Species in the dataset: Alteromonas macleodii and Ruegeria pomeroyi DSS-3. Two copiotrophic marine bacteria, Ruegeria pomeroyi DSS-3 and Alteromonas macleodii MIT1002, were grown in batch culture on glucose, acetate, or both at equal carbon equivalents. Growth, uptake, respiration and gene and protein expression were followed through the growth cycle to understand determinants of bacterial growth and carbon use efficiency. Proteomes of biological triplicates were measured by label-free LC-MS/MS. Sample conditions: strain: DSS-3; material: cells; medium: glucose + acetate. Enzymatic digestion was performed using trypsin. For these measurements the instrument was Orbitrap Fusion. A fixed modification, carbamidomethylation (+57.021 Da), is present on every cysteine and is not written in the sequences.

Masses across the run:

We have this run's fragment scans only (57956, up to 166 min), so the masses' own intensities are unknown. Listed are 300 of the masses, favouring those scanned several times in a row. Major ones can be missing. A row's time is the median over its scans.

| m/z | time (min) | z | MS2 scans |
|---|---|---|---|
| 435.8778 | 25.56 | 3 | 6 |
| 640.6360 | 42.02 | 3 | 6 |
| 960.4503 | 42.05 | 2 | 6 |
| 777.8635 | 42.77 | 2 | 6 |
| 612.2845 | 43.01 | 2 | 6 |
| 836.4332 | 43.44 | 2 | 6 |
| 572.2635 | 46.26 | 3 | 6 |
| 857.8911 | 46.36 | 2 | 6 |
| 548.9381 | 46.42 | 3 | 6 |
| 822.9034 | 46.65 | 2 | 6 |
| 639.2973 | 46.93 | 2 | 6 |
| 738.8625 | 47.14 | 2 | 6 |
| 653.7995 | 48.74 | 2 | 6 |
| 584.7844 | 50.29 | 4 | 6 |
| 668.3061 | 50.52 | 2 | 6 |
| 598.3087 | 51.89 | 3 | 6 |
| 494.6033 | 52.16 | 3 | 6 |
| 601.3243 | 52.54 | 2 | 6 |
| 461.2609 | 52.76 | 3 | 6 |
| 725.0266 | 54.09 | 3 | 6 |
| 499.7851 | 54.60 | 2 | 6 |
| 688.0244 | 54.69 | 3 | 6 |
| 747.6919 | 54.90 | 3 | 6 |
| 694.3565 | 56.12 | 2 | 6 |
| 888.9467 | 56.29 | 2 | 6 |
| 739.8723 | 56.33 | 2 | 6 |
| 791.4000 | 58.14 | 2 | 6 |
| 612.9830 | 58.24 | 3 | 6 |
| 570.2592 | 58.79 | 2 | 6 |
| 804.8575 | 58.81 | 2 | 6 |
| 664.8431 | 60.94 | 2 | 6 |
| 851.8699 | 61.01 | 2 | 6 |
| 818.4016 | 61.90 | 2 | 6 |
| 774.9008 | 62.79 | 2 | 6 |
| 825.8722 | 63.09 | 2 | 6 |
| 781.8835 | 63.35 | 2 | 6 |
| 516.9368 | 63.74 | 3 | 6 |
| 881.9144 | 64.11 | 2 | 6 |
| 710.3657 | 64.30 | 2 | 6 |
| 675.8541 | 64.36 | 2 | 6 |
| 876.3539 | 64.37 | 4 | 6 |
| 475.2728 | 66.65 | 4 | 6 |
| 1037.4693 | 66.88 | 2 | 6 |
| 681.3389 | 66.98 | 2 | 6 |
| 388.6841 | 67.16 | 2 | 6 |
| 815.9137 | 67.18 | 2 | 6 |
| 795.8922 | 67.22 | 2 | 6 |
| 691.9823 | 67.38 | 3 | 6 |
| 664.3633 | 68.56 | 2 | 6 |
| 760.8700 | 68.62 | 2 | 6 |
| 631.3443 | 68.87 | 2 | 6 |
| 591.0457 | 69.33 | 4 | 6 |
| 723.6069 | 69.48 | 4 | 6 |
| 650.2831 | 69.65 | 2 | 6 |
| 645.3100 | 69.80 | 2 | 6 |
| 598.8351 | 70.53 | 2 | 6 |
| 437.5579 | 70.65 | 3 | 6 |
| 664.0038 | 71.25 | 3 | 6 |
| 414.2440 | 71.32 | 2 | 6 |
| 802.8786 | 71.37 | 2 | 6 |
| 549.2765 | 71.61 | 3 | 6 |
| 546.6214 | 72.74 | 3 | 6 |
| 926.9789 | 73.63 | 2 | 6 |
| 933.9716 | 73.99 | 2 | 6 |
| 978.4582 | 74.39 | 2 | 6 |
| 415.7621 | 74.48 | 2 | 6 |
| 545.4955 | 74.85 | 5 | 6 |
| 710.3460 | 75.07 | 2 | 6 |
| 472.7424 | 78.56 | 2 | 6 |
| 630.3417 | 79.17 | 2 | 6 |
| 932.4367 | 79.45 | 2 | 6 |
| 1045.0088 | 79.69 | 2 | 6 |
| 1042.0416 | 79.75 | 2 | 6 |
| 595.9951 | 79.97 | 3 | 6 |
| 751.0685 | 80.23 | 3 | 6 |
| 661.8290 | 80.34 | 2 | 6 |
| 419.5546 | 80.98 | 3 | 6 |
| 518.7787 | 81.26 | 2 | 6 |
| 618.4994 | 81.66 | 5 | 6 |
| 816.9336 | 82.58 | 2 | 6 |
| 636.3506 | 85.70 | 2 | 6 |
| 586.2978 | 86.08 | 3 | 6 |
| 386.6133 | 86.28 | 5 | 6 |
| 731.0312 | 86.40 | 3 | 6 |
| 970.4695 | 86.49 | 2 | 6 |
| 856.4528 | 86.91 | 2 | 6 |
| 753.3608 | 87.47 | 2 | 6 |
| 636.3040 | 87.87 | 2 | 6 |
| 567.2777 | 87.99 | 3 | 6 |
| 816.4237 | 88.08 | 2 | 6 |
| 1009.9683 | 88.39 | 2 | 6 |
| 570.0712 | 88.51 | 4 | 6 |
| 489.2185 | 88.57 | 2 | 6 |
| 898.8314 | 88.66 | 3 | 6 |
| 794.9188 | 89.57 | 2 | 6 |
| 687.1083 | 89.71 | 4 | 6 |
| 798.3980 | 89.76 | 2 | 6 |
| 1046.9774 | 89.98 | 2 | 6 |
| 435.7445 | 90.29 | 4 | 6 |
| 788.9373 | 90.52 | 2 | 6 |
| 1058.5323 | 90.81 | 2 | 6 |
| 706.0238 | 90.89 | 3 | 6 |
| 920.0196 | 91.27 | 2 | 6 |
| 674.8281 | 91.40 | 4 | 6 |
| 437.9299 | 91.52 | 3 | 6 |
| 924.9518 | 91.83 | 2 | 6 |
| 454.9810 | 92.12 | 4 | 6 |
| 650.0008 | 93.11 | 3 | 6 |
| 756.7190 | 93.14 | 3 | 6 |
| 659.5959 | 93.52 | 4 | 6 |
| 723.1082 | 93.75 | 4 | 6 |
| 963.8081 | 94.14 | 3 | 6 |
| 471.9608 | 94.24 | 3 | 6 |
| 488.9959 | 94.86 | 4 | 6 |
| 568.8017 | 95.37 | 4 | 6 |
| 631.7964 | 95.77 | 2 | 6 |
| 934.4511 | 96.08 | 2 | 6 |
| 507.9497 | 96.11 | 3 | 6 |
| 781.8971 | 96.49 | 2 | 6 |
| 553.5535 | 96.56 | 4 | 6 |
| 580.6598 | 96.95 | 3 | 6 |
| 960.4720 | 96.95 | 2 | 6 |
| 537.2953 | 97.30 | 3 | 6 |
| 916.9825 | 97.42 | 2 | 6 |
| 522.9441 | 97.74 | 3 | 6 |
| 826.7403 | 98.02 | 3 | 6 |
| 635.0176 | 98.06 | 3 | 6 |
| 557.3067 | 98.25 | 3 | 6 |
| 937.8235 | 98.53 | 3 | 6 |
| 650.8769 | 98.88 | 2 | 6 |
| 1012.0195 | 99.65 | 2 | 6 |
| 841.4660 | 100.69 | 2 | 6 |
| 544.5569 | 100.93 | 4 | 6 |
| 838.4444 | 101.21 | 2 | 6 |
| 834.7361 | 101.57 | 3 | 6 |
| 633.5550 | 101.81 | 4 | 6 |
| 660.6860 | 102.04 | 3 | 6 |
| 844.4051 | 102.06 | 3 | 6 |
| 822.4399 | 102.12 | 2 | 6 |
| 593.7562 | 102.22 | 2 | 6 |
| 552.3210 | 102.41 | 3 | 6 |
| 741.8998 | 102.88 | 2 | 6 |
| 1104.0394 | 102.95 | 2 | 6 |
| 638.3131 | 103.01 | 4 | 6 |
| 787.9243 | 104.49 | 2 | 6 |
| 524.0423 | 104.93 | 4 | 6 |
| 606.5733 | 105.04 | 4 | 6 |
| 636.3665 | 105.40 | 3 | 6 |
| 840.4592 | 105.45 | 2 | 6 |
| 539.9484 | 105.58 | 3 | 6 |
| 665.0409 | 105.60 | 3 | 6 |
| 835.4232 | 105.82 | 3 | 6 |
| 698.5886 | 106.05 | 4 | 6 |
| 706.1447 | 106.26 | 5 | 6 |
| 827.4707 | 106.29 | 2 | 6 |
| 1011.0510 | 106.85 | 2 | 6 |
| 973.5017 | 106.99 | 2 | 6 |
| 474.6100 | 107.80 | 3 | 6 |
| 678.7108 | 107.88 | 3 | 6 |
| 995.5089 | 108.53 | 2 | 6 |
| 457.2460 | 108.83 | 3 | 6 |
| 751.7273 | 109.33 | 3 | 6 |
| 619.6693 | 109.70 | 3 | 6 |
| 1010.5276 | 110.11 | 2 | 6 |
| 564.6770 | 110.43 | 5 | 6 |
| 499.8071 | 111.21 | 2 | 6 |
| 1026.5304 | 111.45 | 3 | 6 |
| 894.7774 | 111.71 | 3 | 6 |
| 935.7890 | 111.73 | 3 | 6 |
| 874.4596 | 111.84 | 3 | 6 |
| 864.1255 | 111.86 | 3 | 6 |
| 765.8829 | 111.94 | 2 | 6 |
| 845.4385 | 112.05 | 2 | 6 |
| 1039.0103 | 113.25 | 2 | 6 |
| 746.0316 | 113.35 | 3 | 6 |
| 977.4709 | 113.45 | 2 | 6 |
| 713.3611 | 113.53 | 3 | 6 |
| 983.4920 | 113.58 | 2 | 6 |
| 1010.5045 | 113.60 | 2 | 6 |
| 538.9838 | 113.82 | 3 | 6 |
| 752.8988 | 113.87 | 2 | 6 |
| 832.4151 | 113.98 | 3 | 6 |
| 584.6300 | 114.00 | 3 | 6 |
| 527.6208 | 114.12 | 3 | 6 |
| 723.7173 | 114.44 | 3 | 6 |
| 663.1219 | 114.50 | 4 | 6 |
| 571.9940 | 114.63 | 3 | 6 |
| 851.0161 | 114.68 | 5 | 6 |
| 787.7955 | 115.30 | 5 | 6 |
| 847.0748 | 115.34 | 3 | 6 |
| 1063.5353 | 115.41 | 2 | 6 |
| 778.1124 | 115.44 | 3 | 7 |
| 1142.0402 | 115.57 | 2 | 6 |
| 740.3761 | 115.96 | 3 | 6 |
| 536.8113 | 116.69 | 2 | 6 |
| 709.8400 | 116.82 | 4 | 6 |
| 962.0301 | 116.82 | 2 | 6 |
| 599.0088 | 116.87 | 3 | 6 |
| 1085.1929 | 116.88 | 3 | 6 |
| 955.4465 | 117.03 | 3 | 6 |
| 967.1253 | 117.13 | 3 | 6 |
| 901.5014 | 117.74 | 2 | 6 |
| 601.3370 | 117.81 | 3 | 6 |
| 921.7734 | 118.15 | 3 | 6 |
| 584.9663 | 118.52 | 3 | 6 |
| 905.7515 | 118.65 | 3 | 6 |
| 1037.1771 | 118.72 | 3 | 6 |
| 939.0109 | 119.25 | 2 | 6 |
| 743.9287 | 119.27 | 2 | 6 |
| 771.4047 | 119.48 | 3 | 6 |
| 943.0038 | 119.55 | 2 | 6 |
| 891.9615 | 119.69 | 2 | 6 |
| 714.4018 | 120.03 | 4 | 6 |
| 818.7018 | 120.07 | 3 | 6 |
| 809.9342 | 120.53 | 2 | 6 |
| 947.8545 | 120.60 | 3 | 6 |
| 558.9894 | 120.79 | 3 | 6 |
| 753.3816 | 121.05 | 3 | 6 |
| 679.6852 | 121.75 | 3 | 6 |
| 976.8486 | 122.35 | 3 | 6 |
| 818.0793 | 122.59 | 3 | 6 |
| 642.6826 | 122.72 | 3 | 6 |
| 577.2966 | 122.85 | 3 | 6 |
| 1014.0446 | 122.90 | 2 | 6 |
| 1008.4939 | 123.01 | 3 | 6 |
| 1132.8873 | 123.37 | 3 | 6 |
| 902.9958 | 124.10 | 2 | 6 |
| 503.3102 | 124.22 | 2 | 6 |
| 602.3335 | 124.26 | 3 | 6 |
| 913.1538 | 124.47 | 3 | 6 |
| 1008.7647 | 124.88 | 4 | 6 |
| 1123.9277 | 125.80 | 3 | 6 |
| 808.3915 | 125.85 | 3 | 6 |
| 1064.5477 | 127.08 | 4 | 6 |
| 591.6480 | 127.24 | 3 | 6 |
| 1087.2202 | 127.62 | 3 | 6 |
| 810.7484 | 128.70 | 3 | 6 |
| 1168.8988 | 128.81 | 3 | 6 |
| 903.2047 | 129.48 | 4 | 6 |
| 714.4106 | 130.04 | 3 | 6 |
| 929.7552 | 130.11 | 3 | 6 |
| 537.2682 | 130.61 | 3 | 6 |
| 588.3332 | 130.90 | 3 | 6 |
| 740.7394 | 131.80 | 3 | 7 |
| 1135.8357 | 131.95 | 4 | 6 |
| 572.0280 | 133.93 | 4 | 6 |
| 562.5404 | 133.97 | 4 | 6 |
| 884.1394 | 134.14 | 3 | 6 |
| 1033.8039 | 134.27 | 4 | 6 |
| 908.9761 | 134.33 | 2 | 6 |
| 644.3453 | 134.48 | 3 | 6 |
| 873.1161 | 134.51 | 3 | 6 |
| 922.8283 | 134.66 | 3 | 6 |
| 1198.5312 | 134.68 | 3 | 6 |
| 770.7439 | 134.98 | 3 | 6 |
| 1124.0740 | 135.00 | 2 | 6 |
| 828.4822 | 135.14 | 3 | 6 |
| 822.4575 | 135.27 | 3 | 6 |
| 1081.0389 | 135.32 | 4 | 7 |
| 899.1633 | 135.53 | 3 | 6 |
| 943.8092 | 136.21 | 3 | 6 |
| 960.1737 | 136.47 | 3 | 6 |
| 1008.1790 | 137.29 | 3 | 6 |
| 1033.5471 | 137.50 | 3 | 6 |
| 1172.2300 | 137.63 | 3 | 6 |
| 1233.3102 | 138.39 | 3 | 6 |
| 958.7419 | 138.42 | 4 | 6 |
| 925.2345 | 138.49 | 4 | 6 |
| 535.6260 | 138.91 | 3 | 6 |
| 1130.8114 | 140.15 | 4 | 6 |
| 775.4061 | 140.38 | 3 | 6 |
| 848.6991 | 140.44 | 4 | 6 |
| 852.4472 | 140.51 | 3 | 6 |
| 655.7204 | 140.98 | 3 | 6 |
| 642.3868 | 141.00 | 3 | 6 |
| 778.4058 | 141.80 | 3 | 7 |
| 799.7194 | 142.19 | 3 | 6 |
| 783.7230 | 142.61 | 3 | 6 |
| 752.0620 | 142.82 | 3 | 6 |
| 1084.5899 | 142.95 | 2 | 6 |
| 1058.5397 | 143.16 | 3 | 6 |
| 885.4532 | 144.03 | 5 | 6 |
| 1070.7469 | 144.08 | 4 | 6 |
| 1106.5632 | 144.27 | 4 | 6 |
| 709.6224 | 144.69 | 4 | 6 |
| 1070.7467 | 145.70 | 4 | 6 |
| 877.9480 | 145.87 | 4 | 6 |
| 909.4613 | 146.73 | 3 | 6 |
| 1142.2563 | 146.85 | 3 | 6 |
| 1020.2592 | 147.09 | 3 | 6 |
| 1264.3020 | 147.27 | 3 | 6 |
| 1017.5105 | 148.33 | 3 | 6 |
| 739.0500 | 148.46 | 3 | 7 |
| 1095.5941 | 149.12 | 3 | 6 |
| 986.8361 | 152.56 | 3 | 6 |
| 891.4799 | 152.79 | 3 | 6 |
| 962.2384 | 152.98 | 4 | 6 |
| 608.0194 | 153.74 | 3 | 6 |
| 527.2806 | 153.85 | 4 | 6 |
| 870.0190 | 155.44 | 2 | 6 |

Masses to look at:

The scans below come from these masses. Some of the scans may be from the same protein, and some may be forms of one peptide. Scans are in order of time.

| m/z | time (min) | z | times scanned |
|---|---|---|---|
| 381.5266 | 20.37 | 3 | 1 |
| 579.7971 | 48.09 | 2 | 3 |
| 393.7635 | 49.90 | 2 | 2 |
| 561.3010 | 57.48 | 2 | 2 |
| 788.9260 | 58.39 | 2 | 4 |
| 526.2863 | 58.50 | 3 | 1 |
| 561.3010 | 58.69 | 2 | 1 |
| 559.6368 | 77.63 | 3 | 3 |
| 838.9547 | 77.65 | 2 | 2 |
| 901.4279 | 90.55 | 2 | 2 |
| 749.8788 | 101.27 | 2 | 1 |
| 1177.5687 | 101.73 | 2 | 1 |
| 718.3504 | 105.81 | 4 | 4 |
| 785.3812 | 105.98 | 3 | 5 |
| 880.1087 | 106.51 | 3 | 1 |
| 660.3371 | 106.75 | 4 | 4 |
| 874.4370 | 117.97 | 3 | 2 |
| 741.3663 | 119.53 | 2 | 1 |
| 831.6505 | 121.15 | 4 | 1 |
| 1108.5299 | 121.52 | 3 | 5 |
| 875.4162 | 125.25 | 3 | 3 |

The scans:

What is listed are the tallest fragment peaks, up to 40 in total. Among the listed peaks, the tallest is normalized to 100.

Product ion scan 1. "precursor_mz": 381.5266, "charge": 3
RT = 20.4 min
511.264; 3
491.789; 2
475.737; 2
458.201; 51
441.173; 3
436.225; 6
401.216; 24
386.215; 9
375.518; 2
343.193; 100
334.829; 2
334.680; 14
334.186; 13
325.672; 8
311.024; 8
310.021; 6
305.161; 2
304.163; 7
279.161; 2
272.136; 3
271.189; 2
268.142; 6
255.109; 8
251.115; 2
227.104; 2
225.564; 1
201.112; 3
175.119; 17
Fragment annotation: 175.119: y1+ +R; 304.163: y2+ +E; 401.216: y3+ +P; 201.112: y3++; 279.161: y4++ +R; 343.193: y5++ +Q; 436.225: y7++ +AD; 272.136: b2+ +DR; 458.201: b4+ +AD; 334.186: y5-H2O++; 334.680: y5-NH3++; 255.109: b2-NH3+; 441.173: b4-NH3+; 227.104: internal PE; 511.264: internal QRPE
What it could be:
  DRADQRPER, firm, 99%
Source protein: 30S ribosomal protein S1 (rpsA, Q5LVA0)

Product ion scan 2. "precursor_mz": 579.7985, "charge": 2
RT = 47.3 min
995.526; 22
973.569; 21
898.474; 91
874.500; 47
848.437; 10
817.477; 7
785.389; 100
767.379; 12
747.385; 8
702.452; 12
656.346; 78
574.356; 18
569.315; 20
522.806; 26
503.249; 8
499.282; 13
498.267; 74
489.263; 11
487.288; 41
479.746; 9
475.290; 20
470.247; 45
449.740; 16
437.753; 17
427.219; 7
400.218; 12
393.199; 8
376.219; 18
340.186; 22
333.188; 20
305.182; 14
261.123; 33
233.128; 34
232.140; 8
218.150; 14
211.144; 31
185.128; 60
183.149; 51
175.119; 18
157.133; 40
Fragment annotation: 175.119: y1+ +R; 232.140: y2+ +G; 333.188: y3+ +T; 470.247: y4+ +H; 569.315: y5+ +V; 656.346: y6+ +S; 785.389: y7+ +E; 393.199: y7++; 898.474: y8+ +L; 449.740: y8++; 995.526: y9+ +P; 498.267: y9++; 261.123: b2+ +YP; 503.249: b4+ +LE; 767.379: y7-H2O+; 489.263: y9-H2O++; 233.128: a2+; 183.149: internal PL-CO; 211.144: internal PL; 340.186: internal PLE; 427.219: internal PLES
What it could be:
  YPLESVHTGR, firm, 99%
Source protein: 30S ribosomal protein S1 (rpsA, Q5LVA0)
Looks chimeric with: LAVGDKVVASAK [z=2] - 185.128: b2+; 218.150: y2+; 305.182: y3+; 376.219: y4+; 475.290: y5+; 574.356: y6+; 702.452: y7+; 817.477: y8+; 874.500: y9+; 973.569: y10+

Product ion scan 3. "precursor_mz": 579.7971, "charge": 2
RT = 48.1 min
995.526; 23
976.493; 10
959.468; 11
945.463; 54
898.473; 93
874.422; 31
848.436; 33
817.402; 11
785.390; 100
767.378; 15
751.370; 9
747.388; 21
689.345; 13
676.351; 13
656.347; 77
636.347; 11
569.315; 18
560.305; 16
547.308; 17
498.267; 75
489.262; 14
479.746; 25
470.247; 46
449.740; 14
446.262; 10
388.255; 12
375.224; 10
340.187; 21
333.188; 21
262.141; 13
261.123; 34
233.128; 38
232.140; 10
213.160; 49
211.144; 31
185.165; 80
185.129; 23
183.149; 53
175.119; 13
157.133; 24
Same precursor as scan 2. The peaks in common include scan 2's y4+, y5+, y6+, y7+, y8+, y8++, y9+ and y9++.
Fragment annotation: 175.119: y1+ +R; 232.140: y2+ +G; 333.188: y3+ +T; 470.247: y4+ +H; 569.315: y5+ +V; 656.347: y6+ +S; 785.390: y7+ +E; 898.473: y8+ +L; 449.740: y8++; 995.526: y9+ +P; 498.267: y9++; 261.123: b2+ +YP; 689.345: b6+; 767.378: y7-H2O+; 489.262: y9-H2O++; 233.128: a2+; 183.149: internal PL-CO; 211.144: internal PL; 340.187: internal PLE
What it could be:
  YPLESVHTGR, firm, 99%
Source protein: 30S ribosomal protein S1 (rpsA, Q5LVA0)

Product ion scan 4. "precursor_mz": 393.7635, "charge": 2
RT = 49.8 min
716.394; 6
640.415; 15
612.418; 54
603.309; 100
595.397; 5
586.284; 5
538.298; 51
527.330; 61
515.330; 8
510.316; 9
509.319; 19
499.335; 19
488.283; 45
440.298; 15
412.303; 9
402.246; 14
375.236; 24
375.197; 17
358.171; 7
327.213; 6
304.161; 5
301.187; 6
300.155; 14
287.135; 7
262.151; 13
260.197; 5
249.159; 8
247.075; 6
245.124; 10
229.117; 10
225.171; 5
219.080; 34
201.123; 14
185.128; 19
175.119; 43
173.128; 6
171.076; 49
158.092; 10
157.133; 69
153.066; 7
Fragment annotation: 260.197: y2+ +IK; 327.213: b3+ +RLG; 440.298: b4+ +L; 527.330: b5+ +S; 640.415: b6+ +I; 509.319: b5-H2O+; 412.303: a4+; 499.335: a5+; 612.418: a6+
What it could be:
  RLGLSIK, firm, 98%
Source protein: 30S ribosomal protein S1 (rpsA, Q5LVA0)

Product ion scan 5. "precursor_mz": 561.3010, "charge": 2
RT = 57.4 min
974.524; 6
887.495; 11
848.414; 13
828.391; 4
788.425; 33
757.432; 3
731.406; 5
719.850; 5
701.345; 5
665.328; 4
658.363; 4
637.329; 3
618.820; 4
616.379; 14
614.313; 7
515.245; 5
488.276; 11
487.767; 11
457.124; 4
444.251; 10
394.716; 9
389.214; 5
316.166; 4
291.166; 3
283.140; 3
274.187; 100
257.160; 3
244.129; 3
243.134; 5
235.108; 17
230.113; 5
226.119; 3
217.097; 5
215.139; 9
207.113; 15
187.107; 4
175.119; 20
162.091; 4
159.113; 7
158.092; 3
Fragment annotation: 175.119: y1+ +R; 274.187: y2+ +V; 389.214: y3+ +D; 616.379: y5+ +KV; 731.406: y6+ +D; 788.425: y7+ +G; 394.716: y7++; 887.495: y8+ +V; 444.251: y8++; 974.524: y9+ +S; 487.767: y9++; 235.108: b2+ +FS; 848.414: b8+; 158.092: y1-NH3+; 257.160: y2-NH3+; 217.097: b2-H2O+; 316.166: b3-H2O+; 207.113: a2+; 159.113: internal SV-CO; 187.107: internal SV; 244.129: internal DK
What it could be:
  FSVGDKVDVR, firm, 99%
Source protein: 30S ribosomal protein S1 (rpsA, Q5LVA0)

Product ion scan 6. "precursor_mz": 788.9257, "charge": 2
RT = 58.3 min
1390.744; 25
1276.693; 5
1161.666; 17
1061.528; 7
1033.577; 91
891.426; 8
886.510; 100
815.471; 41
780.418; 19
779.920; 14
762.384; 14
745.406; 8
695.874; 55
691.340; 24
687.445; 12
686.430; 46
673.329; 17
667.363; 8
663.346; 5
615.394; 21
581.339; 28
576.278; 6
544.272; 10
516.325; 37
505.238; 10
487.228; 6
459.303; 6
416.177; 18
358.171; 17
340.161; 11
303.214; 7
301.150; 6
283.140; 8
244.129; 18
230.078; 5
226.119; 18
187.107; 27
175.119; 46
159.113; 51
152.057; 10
Fragment annotation: 175.119: y1+ +R; 303.214: y2+ +K; 459.303: y4+ +GV; 516.325: y5+ +G; 615.394: y6+ +V; 686.430: y7+ +A; 815.471: y8+ +E; 886.510: y9+ +A; 1033.577: y10+ +F; 1161.666: y11+ +K; 581.339: y11++; 1276.693: y12+ +D; 667.363: y13++ +G; 1390.744: y14+ +G; 695.874: y14++; 745.406: y15++ +V; 187.107: b2+ +SV; 244.129: b3+ +G; 301.150: b4+ +G; 416.177: b5+ +D; 544.272: b6+ +K; 691.340: b7+ +F; 762.384: b8+ +A; 891.426: b9+ +E; 1061.528: b11+ +AV; 226.119: b3-H2O+; 283.140: b4-H2O+; 673.329: b7-H2O+; 159.113: a2+; 663.346: a7+; 779.920: parent-H2O++; 780.418: parent-NH3++; 230.078: internal GGD; 358.171: internal GGDK
What it could be:
  SVGGDKFAEAVGGVKR, firm, 99%
Source protein: 30S ribosomal protein S1 (rpsA, Q5LVA0)

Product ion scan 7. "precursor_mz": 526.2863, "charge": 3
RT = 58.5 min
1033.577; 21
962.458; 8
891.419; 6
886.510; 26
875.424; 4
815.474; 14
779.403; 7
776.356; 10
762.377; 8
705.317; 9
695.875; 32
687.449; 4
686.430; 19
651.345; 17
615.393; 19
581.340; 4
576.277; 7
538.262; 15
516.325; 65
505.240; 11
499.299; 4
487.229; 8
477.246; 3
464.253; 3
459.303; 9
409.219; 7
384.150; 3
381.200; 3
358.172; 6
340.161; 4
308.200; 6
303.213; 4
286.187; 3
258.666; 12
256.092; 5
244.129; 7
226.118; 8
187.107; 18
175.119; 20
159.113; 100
The same neutral mass as scan 6, in a different charge state and at about the same time. Recurring here: scan 6's y5+, y6+, y7+, y8+, y9+, y10+, y11++ and y14++.
Fragment annotation: 175.119: y1+ +R; 303.213: y2+ +K; 459.303: y4+ +GV; 516.325: y5+ +G; 258.666: y5++; 615.393: y6+ +V; 308.200: y6++; 686.430: y7+ +A; 815.474: y8+ +E; 886.510: y9+ +A; 1033.577: y10+ +F; 581.340: y11++ +K; 695.875: y14++ +GGD; 464.253: y14+++; 187.107: b2+ +SV; 244.129: b3+ +G; 762.377: b8+; 891.419: b9+ +E; 962.458: b10+ +A; 286.187: y2-NH3+; 499.299: y5-NH3+; 226.118: b3-H2O+; 159.113: a2+; 358.172: internal GGDK
What it could be:
  SVGGDKFAEAVGGVKR, firm, 99%
Source protein: 30S ribosomal protein S1 (rpsA, Q5LVA0)

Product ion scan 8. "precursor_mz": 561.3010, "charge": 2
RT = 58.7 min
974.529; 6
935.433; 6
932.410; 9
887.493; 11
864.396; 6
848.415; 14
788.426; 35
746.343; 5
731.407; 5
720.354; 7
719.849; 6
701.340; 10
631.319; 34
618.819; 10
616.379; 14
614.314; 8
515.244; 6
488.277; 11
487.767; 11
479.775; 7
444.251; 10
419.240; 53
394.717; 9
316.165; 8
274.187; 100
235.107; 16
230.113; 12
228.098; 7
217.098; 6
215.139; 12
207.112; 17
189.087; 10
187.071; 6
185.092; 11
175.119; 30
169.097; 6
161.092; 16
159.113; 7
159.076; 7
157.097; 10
Same precursor as scan 5. The peaks in common include that scan's y5+, y6+, y7+, y7++, y8+, y8++, y9+ and y9++.
Fragment annotation: 175.119: y1+ +R; 274.187: y2+ +V; 616.379: y5+ +KVD; 731.407: y6+ +D; 788.426: y7+ +G; 394.717: y7++; 887.493: y8+ +V; 444.251: y8++; 974.529: y9+ +S; 487.767: y9++; 235.107: b2+ +FS; 848.415: b8+; 217.098: b2-H2O+; 316.165: b3-H2O+; 207.112: a2+; 157.097: internal VG
What it could be:
  FSVGDKVDVR, firm, 99%
Source protein: 30S ribosomal protein S1 (rpsA, Q5LVA0)

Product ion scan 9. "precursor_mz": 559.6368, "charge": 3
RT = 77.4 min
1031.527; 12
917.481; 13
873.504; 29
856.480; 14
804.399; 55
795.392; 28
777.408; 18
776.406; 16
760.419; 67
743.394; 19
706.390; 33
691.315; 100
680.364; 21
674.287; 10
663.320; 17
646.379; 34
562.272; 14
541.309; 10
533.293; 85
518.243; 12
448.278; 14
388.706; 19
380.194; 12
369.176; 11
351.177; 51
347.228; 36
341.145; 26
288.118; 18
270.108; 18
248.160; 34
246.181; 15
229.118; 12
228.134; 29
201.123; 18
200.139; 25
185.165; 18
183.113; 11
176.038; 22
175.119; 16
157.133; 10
Fragment annotation: 246.181: y2+ +VK; 347.228: y3+ +T; 533.293: y5+ +GE; 646.379: y6+ +I; 760.419: y7+ +N; 873.504: y8+ +L; 351.177: b3+ +VNH; 562.272: b5+ +PN; 691.315: b6+ +E; 804.399: b7+ +I; 917.481: b8+ +L; 1031.527: b9+ +N; 743.394: y7-NH3+; 856.480: y8-NH3+; 674.287: b6-NH3+; 663.320: a6+; 776.406: a7+; 183.113: internal TV-H2O; 200.139: internal LN-CO; 201.123: internal TV; 228.134: internal LN; 270.108: internal GET-H2O; 288.118: internal GET; 341.145: internal PNE
What it could be:
  VNHPNEILNIGETVK, firm, 99%
Source protein: 30S ribosomal protein S1 (rpsA, Q5LVA0)

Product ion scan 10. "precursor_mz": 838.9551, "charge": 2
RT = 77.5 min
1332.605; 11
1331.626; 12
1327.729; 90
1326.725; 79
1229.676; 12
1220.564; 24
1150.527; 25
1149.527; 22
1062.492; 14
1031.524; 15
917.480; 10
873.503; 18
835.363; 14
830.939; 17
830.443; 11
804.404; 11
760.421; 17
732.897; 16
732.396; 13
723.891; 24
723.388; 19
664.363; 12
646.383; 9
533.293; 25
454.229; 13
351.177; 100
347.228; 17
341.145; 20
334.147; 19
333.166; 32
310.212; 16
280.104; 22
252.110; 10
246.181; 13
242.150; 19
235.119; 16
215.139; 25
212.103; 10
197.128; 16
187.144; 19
The same neutral mass as scan 9, at another charge and at about the same time. The peaks in common include scan 9's b8+, b9+, y2+, y3+, y5+, y6+, y7+ and y8+.
Fragment annotation: 246.181: y2+ +VK; 347.228: y3+ +T; 533.293: y5+ +GE; 646.383: y6+ +I; 760.421: y7+ +N; 873.503: y8+ +L; 1229.676: y11+ +NEI; 1326.725: y12+ +P; 732.396: y13++ +H; 351.177: b3+ +VNH; 804.404: b7+; 917.480: b8+ +L; 1031.524: b9+ +N; 723.388: y13-H2O++; 333.166: b3-H2O+; 334.147: b3-NH3+; 830.443: parent-NH3++; 212.103: internal PN; 235.119: internal HP; 252.110: internal NH; 341.145: internal PNE; 454.229: internal PNEI; 723.891: y13-H2O++ isotope; 732.897: y13++ isotope; 830.939: parent-NH3++ isotope; 1327.729: y12+ isotope
What it could be:
  VNHPNEILNIGETVK, firm, 99%
Source protein: 30S ribosomal protein S1 (rpsA, Q5LVA0)
Looks chimeric with: ITIQASGGLSDEDIEK [z=2] - 215.139: b2+; 835.363: y7+; 1062.492: y10+; 1149.527: y11+; 1220.564: y12+

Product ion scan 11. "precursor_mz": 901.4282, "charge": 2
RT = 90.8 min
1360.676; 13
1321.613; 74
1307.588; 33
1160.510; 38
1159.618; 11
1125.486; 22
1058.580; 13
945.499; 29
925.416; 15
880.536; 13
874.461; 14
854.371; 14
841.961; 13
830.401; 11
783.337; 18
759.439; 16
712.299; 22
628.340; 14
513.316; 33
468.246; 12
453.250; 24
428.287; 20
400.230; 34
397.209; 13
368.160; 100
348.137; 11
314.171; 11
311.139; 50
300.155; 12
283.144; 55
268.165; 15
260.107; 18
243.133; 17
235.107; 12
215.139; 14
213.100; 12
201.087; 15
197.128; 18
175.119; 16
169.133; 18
Fragment annotation: no ion series assigned
What it could be: no reliable match
Several fragments fit a peptide of similar m/z: FSMQFGSDASDDLPQR [z=2] - 175.119: y1+; 235.107: b2+; 400.230: y3+; 513.316: y4+; 628.340: y5+; 830.401: y7+; 1307.588: y12+

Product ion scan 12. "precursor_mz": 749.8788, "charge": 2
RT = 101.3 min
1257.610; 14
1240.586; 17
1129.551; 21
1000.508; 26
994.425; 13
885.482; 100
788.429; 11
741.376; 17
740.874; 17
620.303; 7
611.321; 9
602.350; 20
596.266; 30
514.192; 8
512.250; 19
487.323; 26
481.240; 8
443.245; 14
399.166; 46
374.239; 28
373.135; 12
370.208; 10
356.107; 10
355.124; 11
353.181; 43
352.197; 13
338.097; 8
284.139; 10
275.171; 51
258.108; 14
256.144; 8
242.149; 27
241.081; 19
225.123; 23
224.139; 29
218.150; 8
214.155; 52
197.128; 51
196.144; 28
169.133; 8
Fragment annotation: 218.150: y2+ +AK; 275.171: y3+ +G; 374.239: y4+ +V; 487.323: y5+ +L; 602.350: y6+ +D; 788.429: y7+ +W; 885.482: y8+ +P; 443.245: y8++; 1000.508: y9+ +D; 1129.551: y10+ +E; 1257.610: y11+ +Q; 242.149: b2+ +QL; 370.208: b3+ +Q; 1240.586: y11-NH3+; 620.303: y11-H2O++; 224.139: b2-H2O+; 225.123: b2-NH3+; 352.197: b3-H2O+; 353.181: b3-NH3+; 481.240: b4-H2O+; 596.266: b5-H2O+; 994.425: b8-H2O+; 214.155: a2+; 740.874: parent-H2O++; 256.144: internal PW-CO; 258.108: internal QE; 284.139: internal PW; 355.124: internal QED-H2O; 373.135: internal QED; 399.166: internal DPW; 512.250: internal PWDL; 514.192: internal DPWD; 611.321: internal PWDLV; 741.376: parent-H2O++ isotope
What it could be:
  QLQEDPWDLVGAK, firm, 99%
Source protein: 30S ribosomal protein S1 (rpsA, Q5LVA0)

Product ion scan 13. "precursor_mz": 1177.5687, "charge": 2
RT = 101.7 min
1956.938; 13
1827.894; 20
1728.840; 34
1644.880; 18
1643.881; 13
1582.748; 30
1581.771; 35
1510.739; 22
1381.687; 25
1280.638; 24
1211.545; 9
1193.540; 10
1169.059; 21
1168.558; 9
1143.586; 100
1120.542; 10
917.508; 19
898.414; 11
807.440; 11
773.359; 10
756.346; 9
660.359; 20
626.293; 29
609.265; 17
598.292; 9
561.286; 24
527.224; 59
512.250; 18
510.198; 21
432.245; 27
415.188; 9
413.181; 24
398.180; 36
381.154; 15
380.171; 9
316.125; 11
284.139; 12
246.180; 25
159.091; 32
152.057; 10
Fragment annotation: 246.180: y2+ +VK; 432.245: y4+ +GE; 561.286: y5+ +E; 660.359: y6+ +V; 1143.586: y11+; 1280.638: y12+ +H; 1381.687: y13+ +T; 1510.739: y14+ +E; 1581.771: y15+ +A; 1728.840: y16+ +F; 1827.894: y17+ +V; 1956.938: y18+ +E; 1120.542: y20++ +PW; 398.180: b3+ +NPW; 527.224: b4+ +E; 626.293: b5+ +V; 773.359: b6+ +F; 1211.545: b10+; 380.171: b3-H2O+; 381.154: b3-NH3+; 510.198: b4-NH3+; 609.265: b5-NH3+; 1193.540: b10-H2O+; 598.292: a5+; 1168.558: parent-H2O++; 1169.059: parent-NH3++; 284.139: internal PW; 413.181: internal PWE; 512.250: internal PWEV; 159.091: imm W
What it could be:
  NPWEVFAETHPEGTVVEGEVK, firm, 99%
Source protein: 30S ribosomal protein S1 (rpsA, Q5LVA0)

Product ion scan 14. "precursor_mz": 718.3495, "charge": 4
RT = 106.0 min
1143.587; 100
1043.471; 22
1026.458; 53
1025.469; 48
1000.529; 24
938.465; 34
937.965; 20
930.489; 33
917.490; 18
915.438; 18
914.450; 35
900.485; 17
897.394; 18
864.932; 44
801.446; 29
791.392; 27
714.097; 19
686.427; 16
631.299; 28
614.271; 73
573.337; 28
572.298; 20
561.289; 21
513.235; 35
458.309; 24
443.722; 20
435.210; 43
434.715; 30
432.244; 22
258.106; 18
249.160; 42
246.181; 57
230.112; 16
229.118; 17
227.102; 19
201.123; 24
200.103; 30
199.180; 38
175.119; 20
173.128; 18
Relative to scan 13, this peptide measures about 516.25 Da heavier. Recurring here: scan 13's y2+, y4+, y5+ and y11+. Moved by the same mass: that scan's b4+ to 1043.471 (b8+ here).
Fragment annotation: 246.181: y2+ +VK; 432.244: y4+ +GE; 561.289: y5+ +E; 917.490: y9+; 1143.587: y11+ +PE; 572.298: y11++; 791.392: y15++; 864.932: y16++ +F; 914.450: y17++ +V; 230.112: b2+ +QT; 631.299: b5+ +MRN; 1043.471: b8+ +PWE; 614.271: b5-NH3+; 897.394: b7-NH3+; 1025.469: b8-H2O+; 1026.458: b8-NH3+; 513.235: b8-H2O++; 714.097: parent-NH3++++; 173.128: internal TV-CO; 201.123: internal TV; 227.102: internal PE; 229.118: internal EV
What it could be:
  QTMRNPWEVFAETHPEGTVVEGEVK, good, 90%
Source protein: 30S ribosomal protein S1 (rpsA, Q5LVA0)

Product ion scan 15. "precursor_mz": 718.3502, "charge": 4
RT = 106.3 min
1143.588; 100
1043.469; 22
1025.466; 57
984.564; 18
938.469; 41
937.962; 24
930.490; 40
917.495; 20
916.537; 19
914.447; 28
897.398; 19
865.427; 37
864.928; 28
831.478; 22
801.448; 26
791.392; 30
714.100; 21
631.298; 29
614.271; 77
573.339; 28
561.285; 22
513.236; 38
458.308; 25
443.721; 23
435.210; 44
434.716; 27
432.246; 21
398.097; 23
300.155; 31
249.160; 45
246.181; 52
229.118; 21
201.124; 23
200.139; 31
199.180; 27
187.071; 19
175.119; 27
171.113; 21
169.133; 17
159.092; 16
Same precursor as scan 14 and at about the same time. The peaks in common include that scan's b8+, y2+, y4+, y5+, y9+, y11+, y15++ and y16++.
Fragment annotation: 246.181: y2+ +VK; 432.246: y4+ +GE; 561.285: y5+ +E; 917.495: y9+; 1143.588: y11+ +PE; 791.392: y15++; 864.928: y16++ +F; 631.298: b5+; 1043.469: b8+ +PWE; 614.271: b5-NH3+; 897.398: b7-NH3+; 1025.466: b8-H2O+; 513.236: b8-H2O++; 714.100: parent-NH3++++; 187.071: internal EG; 201.124: internal TV; 229.118: internal EV; 159.092: imm W; 865.427: y16++ isotope
What it could be:
  QTMRNPWEVFAETHPEGTVVEGEVK, good, 90%
Source protein: 30S ribosomal protein S1 (rpsA, Q5LVA0)

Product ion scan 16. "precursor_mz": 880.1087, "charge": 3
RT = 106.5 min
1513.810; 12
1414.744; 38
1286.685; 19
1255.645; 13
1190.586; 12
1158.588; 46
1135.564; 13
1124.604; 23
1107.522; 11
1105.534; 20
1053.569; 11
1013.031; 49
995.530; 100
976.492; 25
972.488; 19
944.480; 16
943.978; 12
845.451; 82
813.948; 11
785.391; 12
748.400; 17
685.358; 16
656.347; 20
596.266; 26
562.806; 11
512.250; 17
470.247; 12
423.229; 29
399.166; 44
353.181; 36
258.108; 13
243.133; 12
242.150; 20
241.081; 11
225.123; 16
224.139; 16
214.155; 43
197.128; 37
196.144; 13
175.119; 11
Relative to scan 12, this peptide measures about 1139.56 Da heavier. The peaks in common include that scan's b2+. Moved by the same mass, divided by the ion's charge: scan 12's y3+ to 1414.744 (y13+ here), y4+ to 1513.810 (y14+ here), y8++ to 1013.031 (y18++ here).
Fragment annotation: 175.119: y1+ +R; 470.247: y4+ +HTG; 656.347: y6+ +SV; 785.391: y7+ +E; 995.530: y9+ +PL; 1158.588: y10+ +Y; 1286.685: y11+ +K; 1414.744: y13+ +GA; 1513.810: y14+ +V; 813.948: y15++ +L; 1013.031: y18++ +PWD; 1255.645: y22++; 242.150: b2+ +QL; 748.400: y14-H2O++; 1190.586: y21-NH3++; 224.139: b2-H2O+; 225.123: b2-NH3+; 353.181: b3-NH3+; 596.266: b5-H2O+; 214.155: a2+; 243.133: internal LE; 258.108: internal QE; 399.166: internal DPW; 512.250: internal PWDL
What it could be:
  QLQEDPWDLVGAKYPLESVHTGR, good, 90%
Source protein: 30S ribosomal protein S1 (rpsA, Q5LVA0)
Looks chimeric with: SAEQLRPSLAAMNYEMPPELYAR [z=3] - 685.358: b6+; 845.451: y7+; 976.492: y8+; 1053.569: b10+; 1105.534: y9+; 1124.604: b11+

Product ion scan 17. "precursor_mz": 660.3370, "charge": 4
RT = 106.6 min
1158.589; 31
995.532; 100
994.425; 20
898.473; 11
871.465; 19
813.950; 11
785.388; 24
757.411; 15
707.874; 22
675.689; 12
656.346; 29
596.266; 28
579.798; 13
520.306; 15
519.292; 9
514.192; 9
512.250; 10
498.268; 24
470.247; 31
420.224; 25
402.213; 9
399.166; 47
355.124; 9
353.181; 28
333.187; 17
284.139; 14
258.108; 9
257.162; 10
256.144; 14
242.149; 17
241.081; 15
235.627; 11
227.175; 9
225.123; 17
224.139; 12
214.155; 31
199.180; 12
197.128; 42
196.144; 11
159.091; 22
The same neutral mass as scan 16, at another charge and at about the same time. The peaks in common include that scan's b2+, y4+, y6+, y7+, y9+, y10+ and y15++.
Fragment annotation: 333.187: y3+ +TGR; 470.247: y4+ +H; 235.627: y4++; 656.346: y6+ +SV; 785.388: y7+ +E; 898.473: y8+ +L; 995.532: y9+ +P; 498.268: y9++; 1158.589: y10+ +Y; 579.798: y10++; 707.874: y13++ +GAK; 757.411: y14++ +V; 813.950: y15++ +L; 871.465: y16++ +D; 675.689: y18+++ +PW; 242.149: b2+ +QL; 224.139: b2-H2O+; 225.123: b2-NH3+; 353.181: b3-NH3+; 596.266: b5-H2O+; 994.425: b8-H2O+; 214.155: a2+; 256.144: internal PW-CO; 257.162: internal GAK; 258.108: internal QE; 284.139: internal PW; 399.166: internal DPW; 420.224: internal GAKY; 512.250: internal PWDL; 514.192: internal DPWD; 159.091: imm W
What it could be:
  QLQEDPWDLVGAKYPLESVHTGR, firm, 99%
Source protein: 30S ribosomal protein S1 (rpsA, Q5LVA0)

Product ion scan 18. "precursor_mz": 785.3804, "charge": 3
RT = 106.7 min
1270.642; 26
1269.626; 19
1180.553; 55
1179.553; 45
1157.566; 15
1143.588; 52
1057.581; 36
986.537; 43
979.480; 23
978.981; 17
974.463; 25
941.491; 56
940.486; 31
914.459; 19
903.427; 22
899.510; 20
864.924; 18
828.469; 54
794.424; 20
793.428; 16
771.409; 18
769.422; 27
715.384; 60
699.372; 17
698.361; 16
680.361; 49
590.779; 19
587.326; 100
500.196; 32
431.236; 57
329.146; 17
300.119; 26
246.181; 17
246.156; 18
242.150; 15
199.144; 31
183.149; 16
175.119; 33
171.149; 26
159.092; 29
Compared with scan 14, this peptide measures about 516.25 Da lighter. Shared peaks include scan 14's y2+, y11+, y16++ and y17++.
Fragment annotation: 246.181: y2+ +VK; 1143.588: y11+; 864.924: y16++; 914.459: y17++ +V; 978.981: y18++ +E; 159.092: imm W; 979.480: y18++ isotope
What it could be:
  NPWEVFAETHPEGTVVEGEVK, good, 90%
Source protein: 30S ribosomal protein S1 (rpsA, Q5LVA0)

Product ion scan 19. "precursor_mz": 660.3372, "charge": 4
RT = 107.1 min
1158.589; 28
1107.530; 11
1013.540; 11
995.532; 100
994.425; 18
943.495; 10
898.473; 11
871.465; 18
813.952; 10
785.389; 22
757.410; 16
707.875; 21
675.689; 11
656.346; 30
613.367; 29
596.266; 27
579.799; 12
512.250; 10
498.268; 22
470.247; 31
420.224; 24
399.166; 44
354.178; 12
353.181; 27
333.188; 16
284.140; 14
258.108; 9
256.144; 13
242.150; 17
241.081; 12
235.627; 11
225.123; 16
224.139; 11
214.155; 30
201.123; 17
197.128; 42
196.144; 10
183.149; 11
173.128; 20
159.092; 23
Same precursor as scan 17. Shared peaks include scan 17's y9++, y10+, y10++, y13++, y14++, y15++, y16++ and y18+++.
Fragment annotation: 333.188: y3+ +TGR; 470.247: y4+ +H; 235.627: y4++; 656.346: y6+ +SV; 785.389: y7+ +E; 898.473: y8+ +L; 995.532: y9+ +P; 498.268: y9++; 1158.589: y10+ +Y; 579.799: y10++; 707.875: y13++ +GAK; 757.410: y14++ +V; 813.952: y15++ +L; 871.465: y16++ +D; 675.689: y18+++ +PW; 242.150: b2+ +QL; 224.139: b2-H2O+; 225.123: b2-NH3+; 353.181: b3-NH3+; 596.266: b5-H2O+; 994.425: b8-H2O+; 214.155: a2+; 256.144: internal PW-CO; 258.108: internal QE; 284.140: internal PW; 399.166: internal DPW; 420.224: internal GAKY; 512.250: internal PWDL; 159.092: imm W
What it could be:
  QLQEDPWDLVGAKYPLESVHTGR, firm, 99%
Source protein: 30S ribosomal protein S1 (rpsA, Q5LVA0)

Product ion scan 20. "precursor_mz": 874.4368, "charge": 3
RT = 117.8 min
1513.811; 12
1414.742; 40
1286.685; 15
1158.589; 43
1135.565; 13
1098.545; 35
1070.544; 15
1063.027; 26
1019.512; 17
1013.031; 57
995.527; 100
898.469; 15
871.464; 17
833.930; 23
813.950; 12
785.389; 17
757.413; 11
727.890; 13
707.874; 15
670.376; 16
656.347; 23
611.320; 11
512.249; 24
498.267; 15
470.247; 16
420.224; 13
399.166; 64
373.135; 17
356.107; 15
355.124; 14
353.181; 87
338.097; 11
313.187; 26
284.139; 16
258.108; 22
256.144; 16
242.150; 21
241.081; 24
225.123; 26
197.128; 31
Compared with scan 16, this peptide measures about 17.02 Da lighter. Recurring here: scan 16's y7+, y9+, y10+, y11+, y13+, y14+, y15++ and y18++.
Fragment annotation: 470.247: y4+; 656.347: y6+ +SV; 785.389: y7+ +E; 898.469: y8+ +L; 995.527: y9+ +P; 498.267: y9++; 1158.589: y10+ +Y; 1286.685: y11+ +K; 1414.742: y13+ +GA; 707.874: y13++; 1513.811: y14+ +V; 757.413: y14++; 813.950: y15++ +L; 871.464: y16++ +D; 1013.031: y18++ +PW; 1070.544: y19++ +D; 225.123: b2+ +[Gln->pyro-Glu]-QL; 353.181: b3+ +Q; 197.128: a2+; 242.150: internal LQ; 256.144: internal PW-CO; 258.108: internal QE; 284.139: internal PW; 355.124: internal QED-H2O; 373.135: internal QED; 399.166: internal DPW; 420.224: internal GAKY; 512.249: internal PWDL; 611.320: internal PWDLV
What it could be:
  [Gln->pyro-Glu]-QLQEDPWDLVGAKYPLESVHTGR, firm, 99%
Source protein: 30S ribosomal protein S1 (rpsA, Q5LVA0)

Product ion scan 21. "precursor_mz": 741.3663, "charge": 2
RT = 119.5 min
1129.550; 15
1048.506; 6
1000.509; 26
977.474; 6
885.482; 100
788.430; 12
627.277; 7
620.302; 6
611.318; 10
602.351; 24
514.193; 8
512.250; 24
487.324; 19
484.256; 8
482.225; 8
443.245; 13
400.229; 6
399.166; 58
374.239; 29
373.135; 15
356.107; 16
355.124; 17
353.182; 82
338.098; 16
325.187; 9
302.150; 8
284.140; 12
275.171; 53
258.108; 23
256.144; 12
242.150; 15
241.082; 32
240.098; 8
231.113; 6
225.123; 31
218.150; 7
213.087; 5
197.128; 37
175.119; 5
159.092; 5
Relative to scan 12, this peptide measures about 17.02 Da lighter. Shared peaks include scan 12's y4+, y5+, y6+, y7+, y8+, y8++, y9+ and y10+. Moved by the same mass: that scan's b2+ to 225.123, b3+ to 353.182.
Fragment annotation: 218.150: y2+ +AK; 275.171: y3+ +G; 374.239: y4+ +V; 487.324: y5+ +L; 602.351: y6+ +D; 788.430: y7+ +W; 885.482: y8+ +P; 443.245: y8++; 1000.509: y9+ +D; 1129.550: y10+ +E; 225.123: b2+ +[Gln->pyro-Glu]-QL; 353.182: b3+ +Q; 482.225: b4+ +E; 620.302: y11-H2O++; 197.128: a2+; 325.187: a3+; 213.087: internal DP; 240.098: internal QE-H2O; 242.150: internal LQ; 256.144: internal PW-CO; 258.108: internal QE; 284.140: internal PW; 355.124: internal QED-H2O; 373.135: internal QED; 399.166: internal DPW; 512.250: internal PWDL; 514.193: internal DPWD; 611.318: internal PWDLV; 159.092: imm W
What it could be:
  [Gln->pyro-Glu]-QLQEDPWDLVGAK, firm, 99%
Source protein: 30S ribosomal protein S1 (rpsA, Q5LVA0)

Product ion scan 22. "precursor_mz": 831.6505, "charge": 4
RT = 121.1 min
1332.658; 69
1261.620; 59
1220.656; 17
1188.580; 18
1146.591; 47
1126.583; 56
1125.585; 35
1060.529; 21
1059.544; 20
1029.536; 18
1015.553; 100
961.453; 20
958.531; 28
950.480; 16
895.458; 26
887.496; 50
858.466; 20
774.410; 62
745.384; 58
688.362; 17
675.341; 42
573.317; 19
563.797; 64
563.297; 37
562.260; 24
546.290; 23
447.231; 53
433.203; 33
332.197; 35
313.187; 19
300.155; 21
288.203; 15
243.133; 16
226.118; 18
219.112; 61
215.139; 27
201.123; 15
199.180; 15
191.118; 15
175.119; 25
Fragment annotation: 433.203: y4+; 546.290: y5+ +L; 688.362: y7+ +AA; 745.384: y8+ +G; 858.466: y9+ +L; 243.133: b2+ +EI; 1125.585: y12-H2O+; 1126.583: y12-NH3+; 563.297: y12-H2O++; 215.139: a2+; 300.155: internal EAV; 313.187: internal LGAA
What it could be:
  EIAEEKEAVEQYGSSDSGASLGDILGAALKGDN, tentative, 60%
Source protein: 30S ribosomal protein S1 (rpsA, Q5LVA0), if the peptide is right
Looks chimeric with: FAIADMGAIVLDGSGAR [z=2] - 175.119: y1+; 219.112: b2+; 332.197: b3+; 447.231: y5+; 562.260: y6+; 675.341: y7+; 774.410: y8+; 887.496: y9+; 958.531: y10+; 1015.553: y11+; 1146.591: y12+; 1261.620: y13+; 1332.658: y14+

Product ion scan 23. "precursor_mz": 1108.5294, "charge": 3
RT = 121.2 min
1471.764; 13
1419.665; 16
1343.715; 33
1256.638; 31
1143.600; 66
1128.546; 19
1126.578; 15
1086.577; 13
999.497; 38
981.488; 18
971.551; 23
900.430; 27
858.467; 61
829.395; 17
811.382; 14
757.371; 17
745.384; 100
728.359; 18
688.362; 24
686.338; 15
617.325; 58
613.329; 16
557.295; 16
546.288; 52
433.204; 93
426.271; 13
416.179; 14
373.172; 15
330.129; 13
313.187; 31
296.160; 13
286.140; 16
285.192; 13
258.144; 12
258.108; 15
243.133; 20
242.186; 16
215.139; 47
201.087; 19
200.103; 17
Fragment annotation: 433.204: y4+; 546.288: y5+ +L; 617.325: y6+ +A; 688.362: y7+ +A; 745.384: y8+ +G; 858.467: y9+ +L; 971.551: y10+ +I; 1086.577: y11+ +D; 1143.600: y12+ +G; 1343.715: y14+ +SL; 1471.764: y16+ +GA; 243.133: b2+ +EI; 829.395: b7+; 900.430: b8+ +A; 999.497: b9+ +V; 1128.546: b10+ +E; 1419.665: b12+ +QY; 416.179: y4-NH3+; 728.359: y8-NH3+; 1126.578: y12-NH3+; 296.160: b3-H2O+; 811.382: b7-H2O+; 981.488: b9-H2O+; 215.139: a2+; 200.103: internal GAA; 201.087: internal AE; 242.186: internal LK; 258.108: internal EQ; 258.144: internal EK; 286.140: internal LGD; 313.187: internal LGAA; 330.129: internal AEE; 373.172: internal SLGD
What it could be:
  EIAEEKEAVEQYGSSDSGASLGDILGAALKGDN, firm, 99%
Source protein: 30S ribosomal protein S1 (rpsA, Q5LVA0)

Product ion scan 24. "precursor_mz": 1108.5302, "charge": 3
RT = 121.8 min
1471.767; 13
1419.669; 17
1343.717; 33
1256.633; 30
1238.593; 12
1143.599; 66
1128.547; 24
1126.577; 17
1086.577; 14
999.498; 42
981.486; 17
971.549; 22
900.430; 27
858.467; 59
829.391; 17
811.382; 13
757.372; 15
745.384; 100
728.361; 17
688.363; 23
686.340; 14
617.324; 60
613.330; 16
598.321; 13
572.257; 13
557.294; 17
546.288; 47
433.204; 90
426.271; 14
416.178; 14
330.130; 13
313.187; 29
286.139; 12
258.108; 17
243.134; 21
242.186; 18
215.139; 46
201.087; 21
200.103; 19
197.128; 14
The same precursor as scan 23. The peaks in common include that scan's y7+, y8+, y9+, y10+, y11+, y12+, y14+ and y16+.
Fragment annotation: 433.204: y4+; 546.288: y5+ +L; 617.324: y6+ +A; 688.363: y7+ +A; 745.384: y8+ +G; 858.467: y9+ +L; 971.549: y10+ +I; 1086.577: y11+ +D; 1143.599: y12+ +G; 1343.717: y14+ +SL; 1471.767: y16+ +GA; 243.134: b2+ +EI; 572.257: b5+ +AEE; 829.391: b7+ +KE; 900.430: b8+ +A; 999.498: b9+ +V; 1128.547: b10+ +E; 1419.669: b12+ +QY; 416.178: y4-NH3+; 728.361: y8-NH3+; 1126.577: y12-NH3+; 811.382: b7-H2O+; 981.486: b9-H2O+; 1238.593: b11-H2O+; 215.139: a2+; 200.103: internal GAA; 201.087: internal AE; 242.186: internal LK; 258.108: internal EQ; 286.139: internal LGD; 313.187: internal LGAA; 330.130: internal AEE
What it could be:
  EIAEEKEAVEQYGSSDSGASLGDILGAALKGDN, firm, 99%
Source protein: 30S ribosomal protein S1 (rpsA, Q5LVA0)

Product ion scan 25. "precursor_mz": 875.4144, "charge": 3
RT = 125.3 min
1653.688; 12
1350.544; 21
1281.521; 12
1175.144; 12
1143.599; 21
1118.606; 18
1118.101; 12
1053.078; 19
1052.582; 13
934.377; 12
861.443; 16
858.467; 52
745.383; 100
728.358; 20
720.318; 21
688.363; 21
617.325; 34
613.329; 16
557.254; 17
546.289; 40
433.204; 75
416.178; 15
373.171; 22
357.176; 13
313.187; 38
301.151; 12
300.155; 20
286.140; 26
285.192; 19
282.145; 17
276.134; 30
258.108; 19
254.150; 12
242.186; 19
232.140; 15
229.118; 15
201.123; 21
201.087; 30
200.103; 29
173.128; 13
Compared with scan 23, this peptide measures about 699.34 Da lighter. Shared peaks include scan 23's y4+, y5+, y6+, y7+, y8+, y9+ and y12+. Moved by the same mass: scan 23's b8+ to 201.087 (b2+ here), b9+ to 300.155 (b3+ here), b12+ to 720.318 (b6+ here).
Fragment annotation: 433.204: y4+; 546.289: y5+ +L; 617.325: y6+ +A; 688.363: y7+ +A; 745.383: y8+ +G; 858.467: y9+ +L; 1143.599: y12+ +GDI; 201.087: b2+ +EA; 300.155: b3+ +V; 557.254: b5+ +EQ; 720.318: b6+ +Y; 1281.521: b13+; 1653.688: b17+; 416.178: y4-NH3+; 728.358: y8-NH3+; 282.145: b3-H2O+; 934.377: b9-NH3+; 1350.544: b14-H2O+; 173.128: internal SL-CO; 200.103: internal GAA; 201.123: internal SL; 229.118: internal VE; 242.186: internal LK; 258.108: internal EQ; 286.140: internal LGD; 301.151: internal KGD; 313.187: internal LGAA; 357.176: internal VEQ; 373.171: internal SLGD
What it could be:
  EAVEQYGSSDSGASLGDILGAALKGDN, firm, 99%
Source protein: 30S ribosomal protein S1 (rpsA, Q5LVA0)

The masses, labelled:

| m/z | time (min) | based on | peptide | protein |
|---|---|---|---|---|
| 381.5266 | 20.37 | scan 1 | DRADQRPER | rpsA |
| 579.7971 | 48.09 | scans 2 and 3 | YPLESVHTGR | rpsA |
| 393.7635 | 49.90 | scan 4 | RLGLSIK | rpsA |
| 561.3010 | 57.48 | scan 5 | FSVGDKVDVR | rpsA |
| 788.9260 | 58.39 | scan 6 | SVGGDKFAEAVGGVKR | rpsA |
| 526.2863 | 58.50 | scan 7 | SVGGDKFAEAVGGVKR | rpsA |
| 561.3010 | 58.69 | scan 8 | FSVGDKVDVR | rpsA |
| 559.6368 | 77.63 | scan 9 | VNHPNEILNIGETVK | rpsA |
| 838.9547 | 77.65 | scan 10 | VNHPNEILNIGETVK | rpsA |
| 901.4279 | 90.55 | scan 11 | no label | - |
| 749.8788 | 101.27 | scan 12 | QLQEDPWDLVGAK | rpsA |
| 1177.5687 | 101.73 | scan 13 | NPWEVFAETHPEGTVVEGEVK | rpsA |
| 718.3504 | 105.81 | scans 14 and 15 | QTMRNPWEVFAETHPEGTVVEGEVK | rpsA |
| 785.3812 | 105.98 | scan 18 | NPWEVFAETHPEGTVVEGEVK | rpsA |
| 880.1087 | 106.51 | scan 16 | QLQEDPWDLVGAKYPLESVHTGR | rpsA |
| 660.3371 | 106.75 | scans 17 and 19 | QLQEDPWDLVGAKYPLESVHTGR | rpsA |
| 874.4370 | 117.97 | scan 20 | [Gln->pyro-Glu]-QLQEDPWDLVGAKYPLESVHTGR | rpsA |
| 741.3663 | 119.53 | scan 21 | [Gln->pyro-Glu]-QLQEDPWDLVGAK | rpsA |
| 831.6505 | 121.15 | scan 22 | EIAEEKEAVEQYGSSDSGASLGDILGAALKGDN (uncertain) | rpsA, if the peptide is right |
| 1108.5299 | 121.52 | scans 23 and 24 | EIAEEKEAVEQYGSSDSGASLGDILGAALKGDN | rpsA |
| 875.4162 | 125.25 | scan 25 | EAVEQYGSSDSGASLGDILGAALKGDN | rpsA |

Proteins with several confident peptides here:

- Scans 1, 2, 3, 4, 5, 6, 7, 8, 9, 10, 12, 13, 14, 15, 16, 17, 18, 19, 20, 21, 23, 24 and 25: 12 peptides of 30S ribosomal protein S1 (rpsA, Q5LVA0). These scans cover residues 232-246, 265-287, 352-376, 439-454, 489-507, 517-523 and 526-558 of its 558 residues. Scan 22 may belong here too.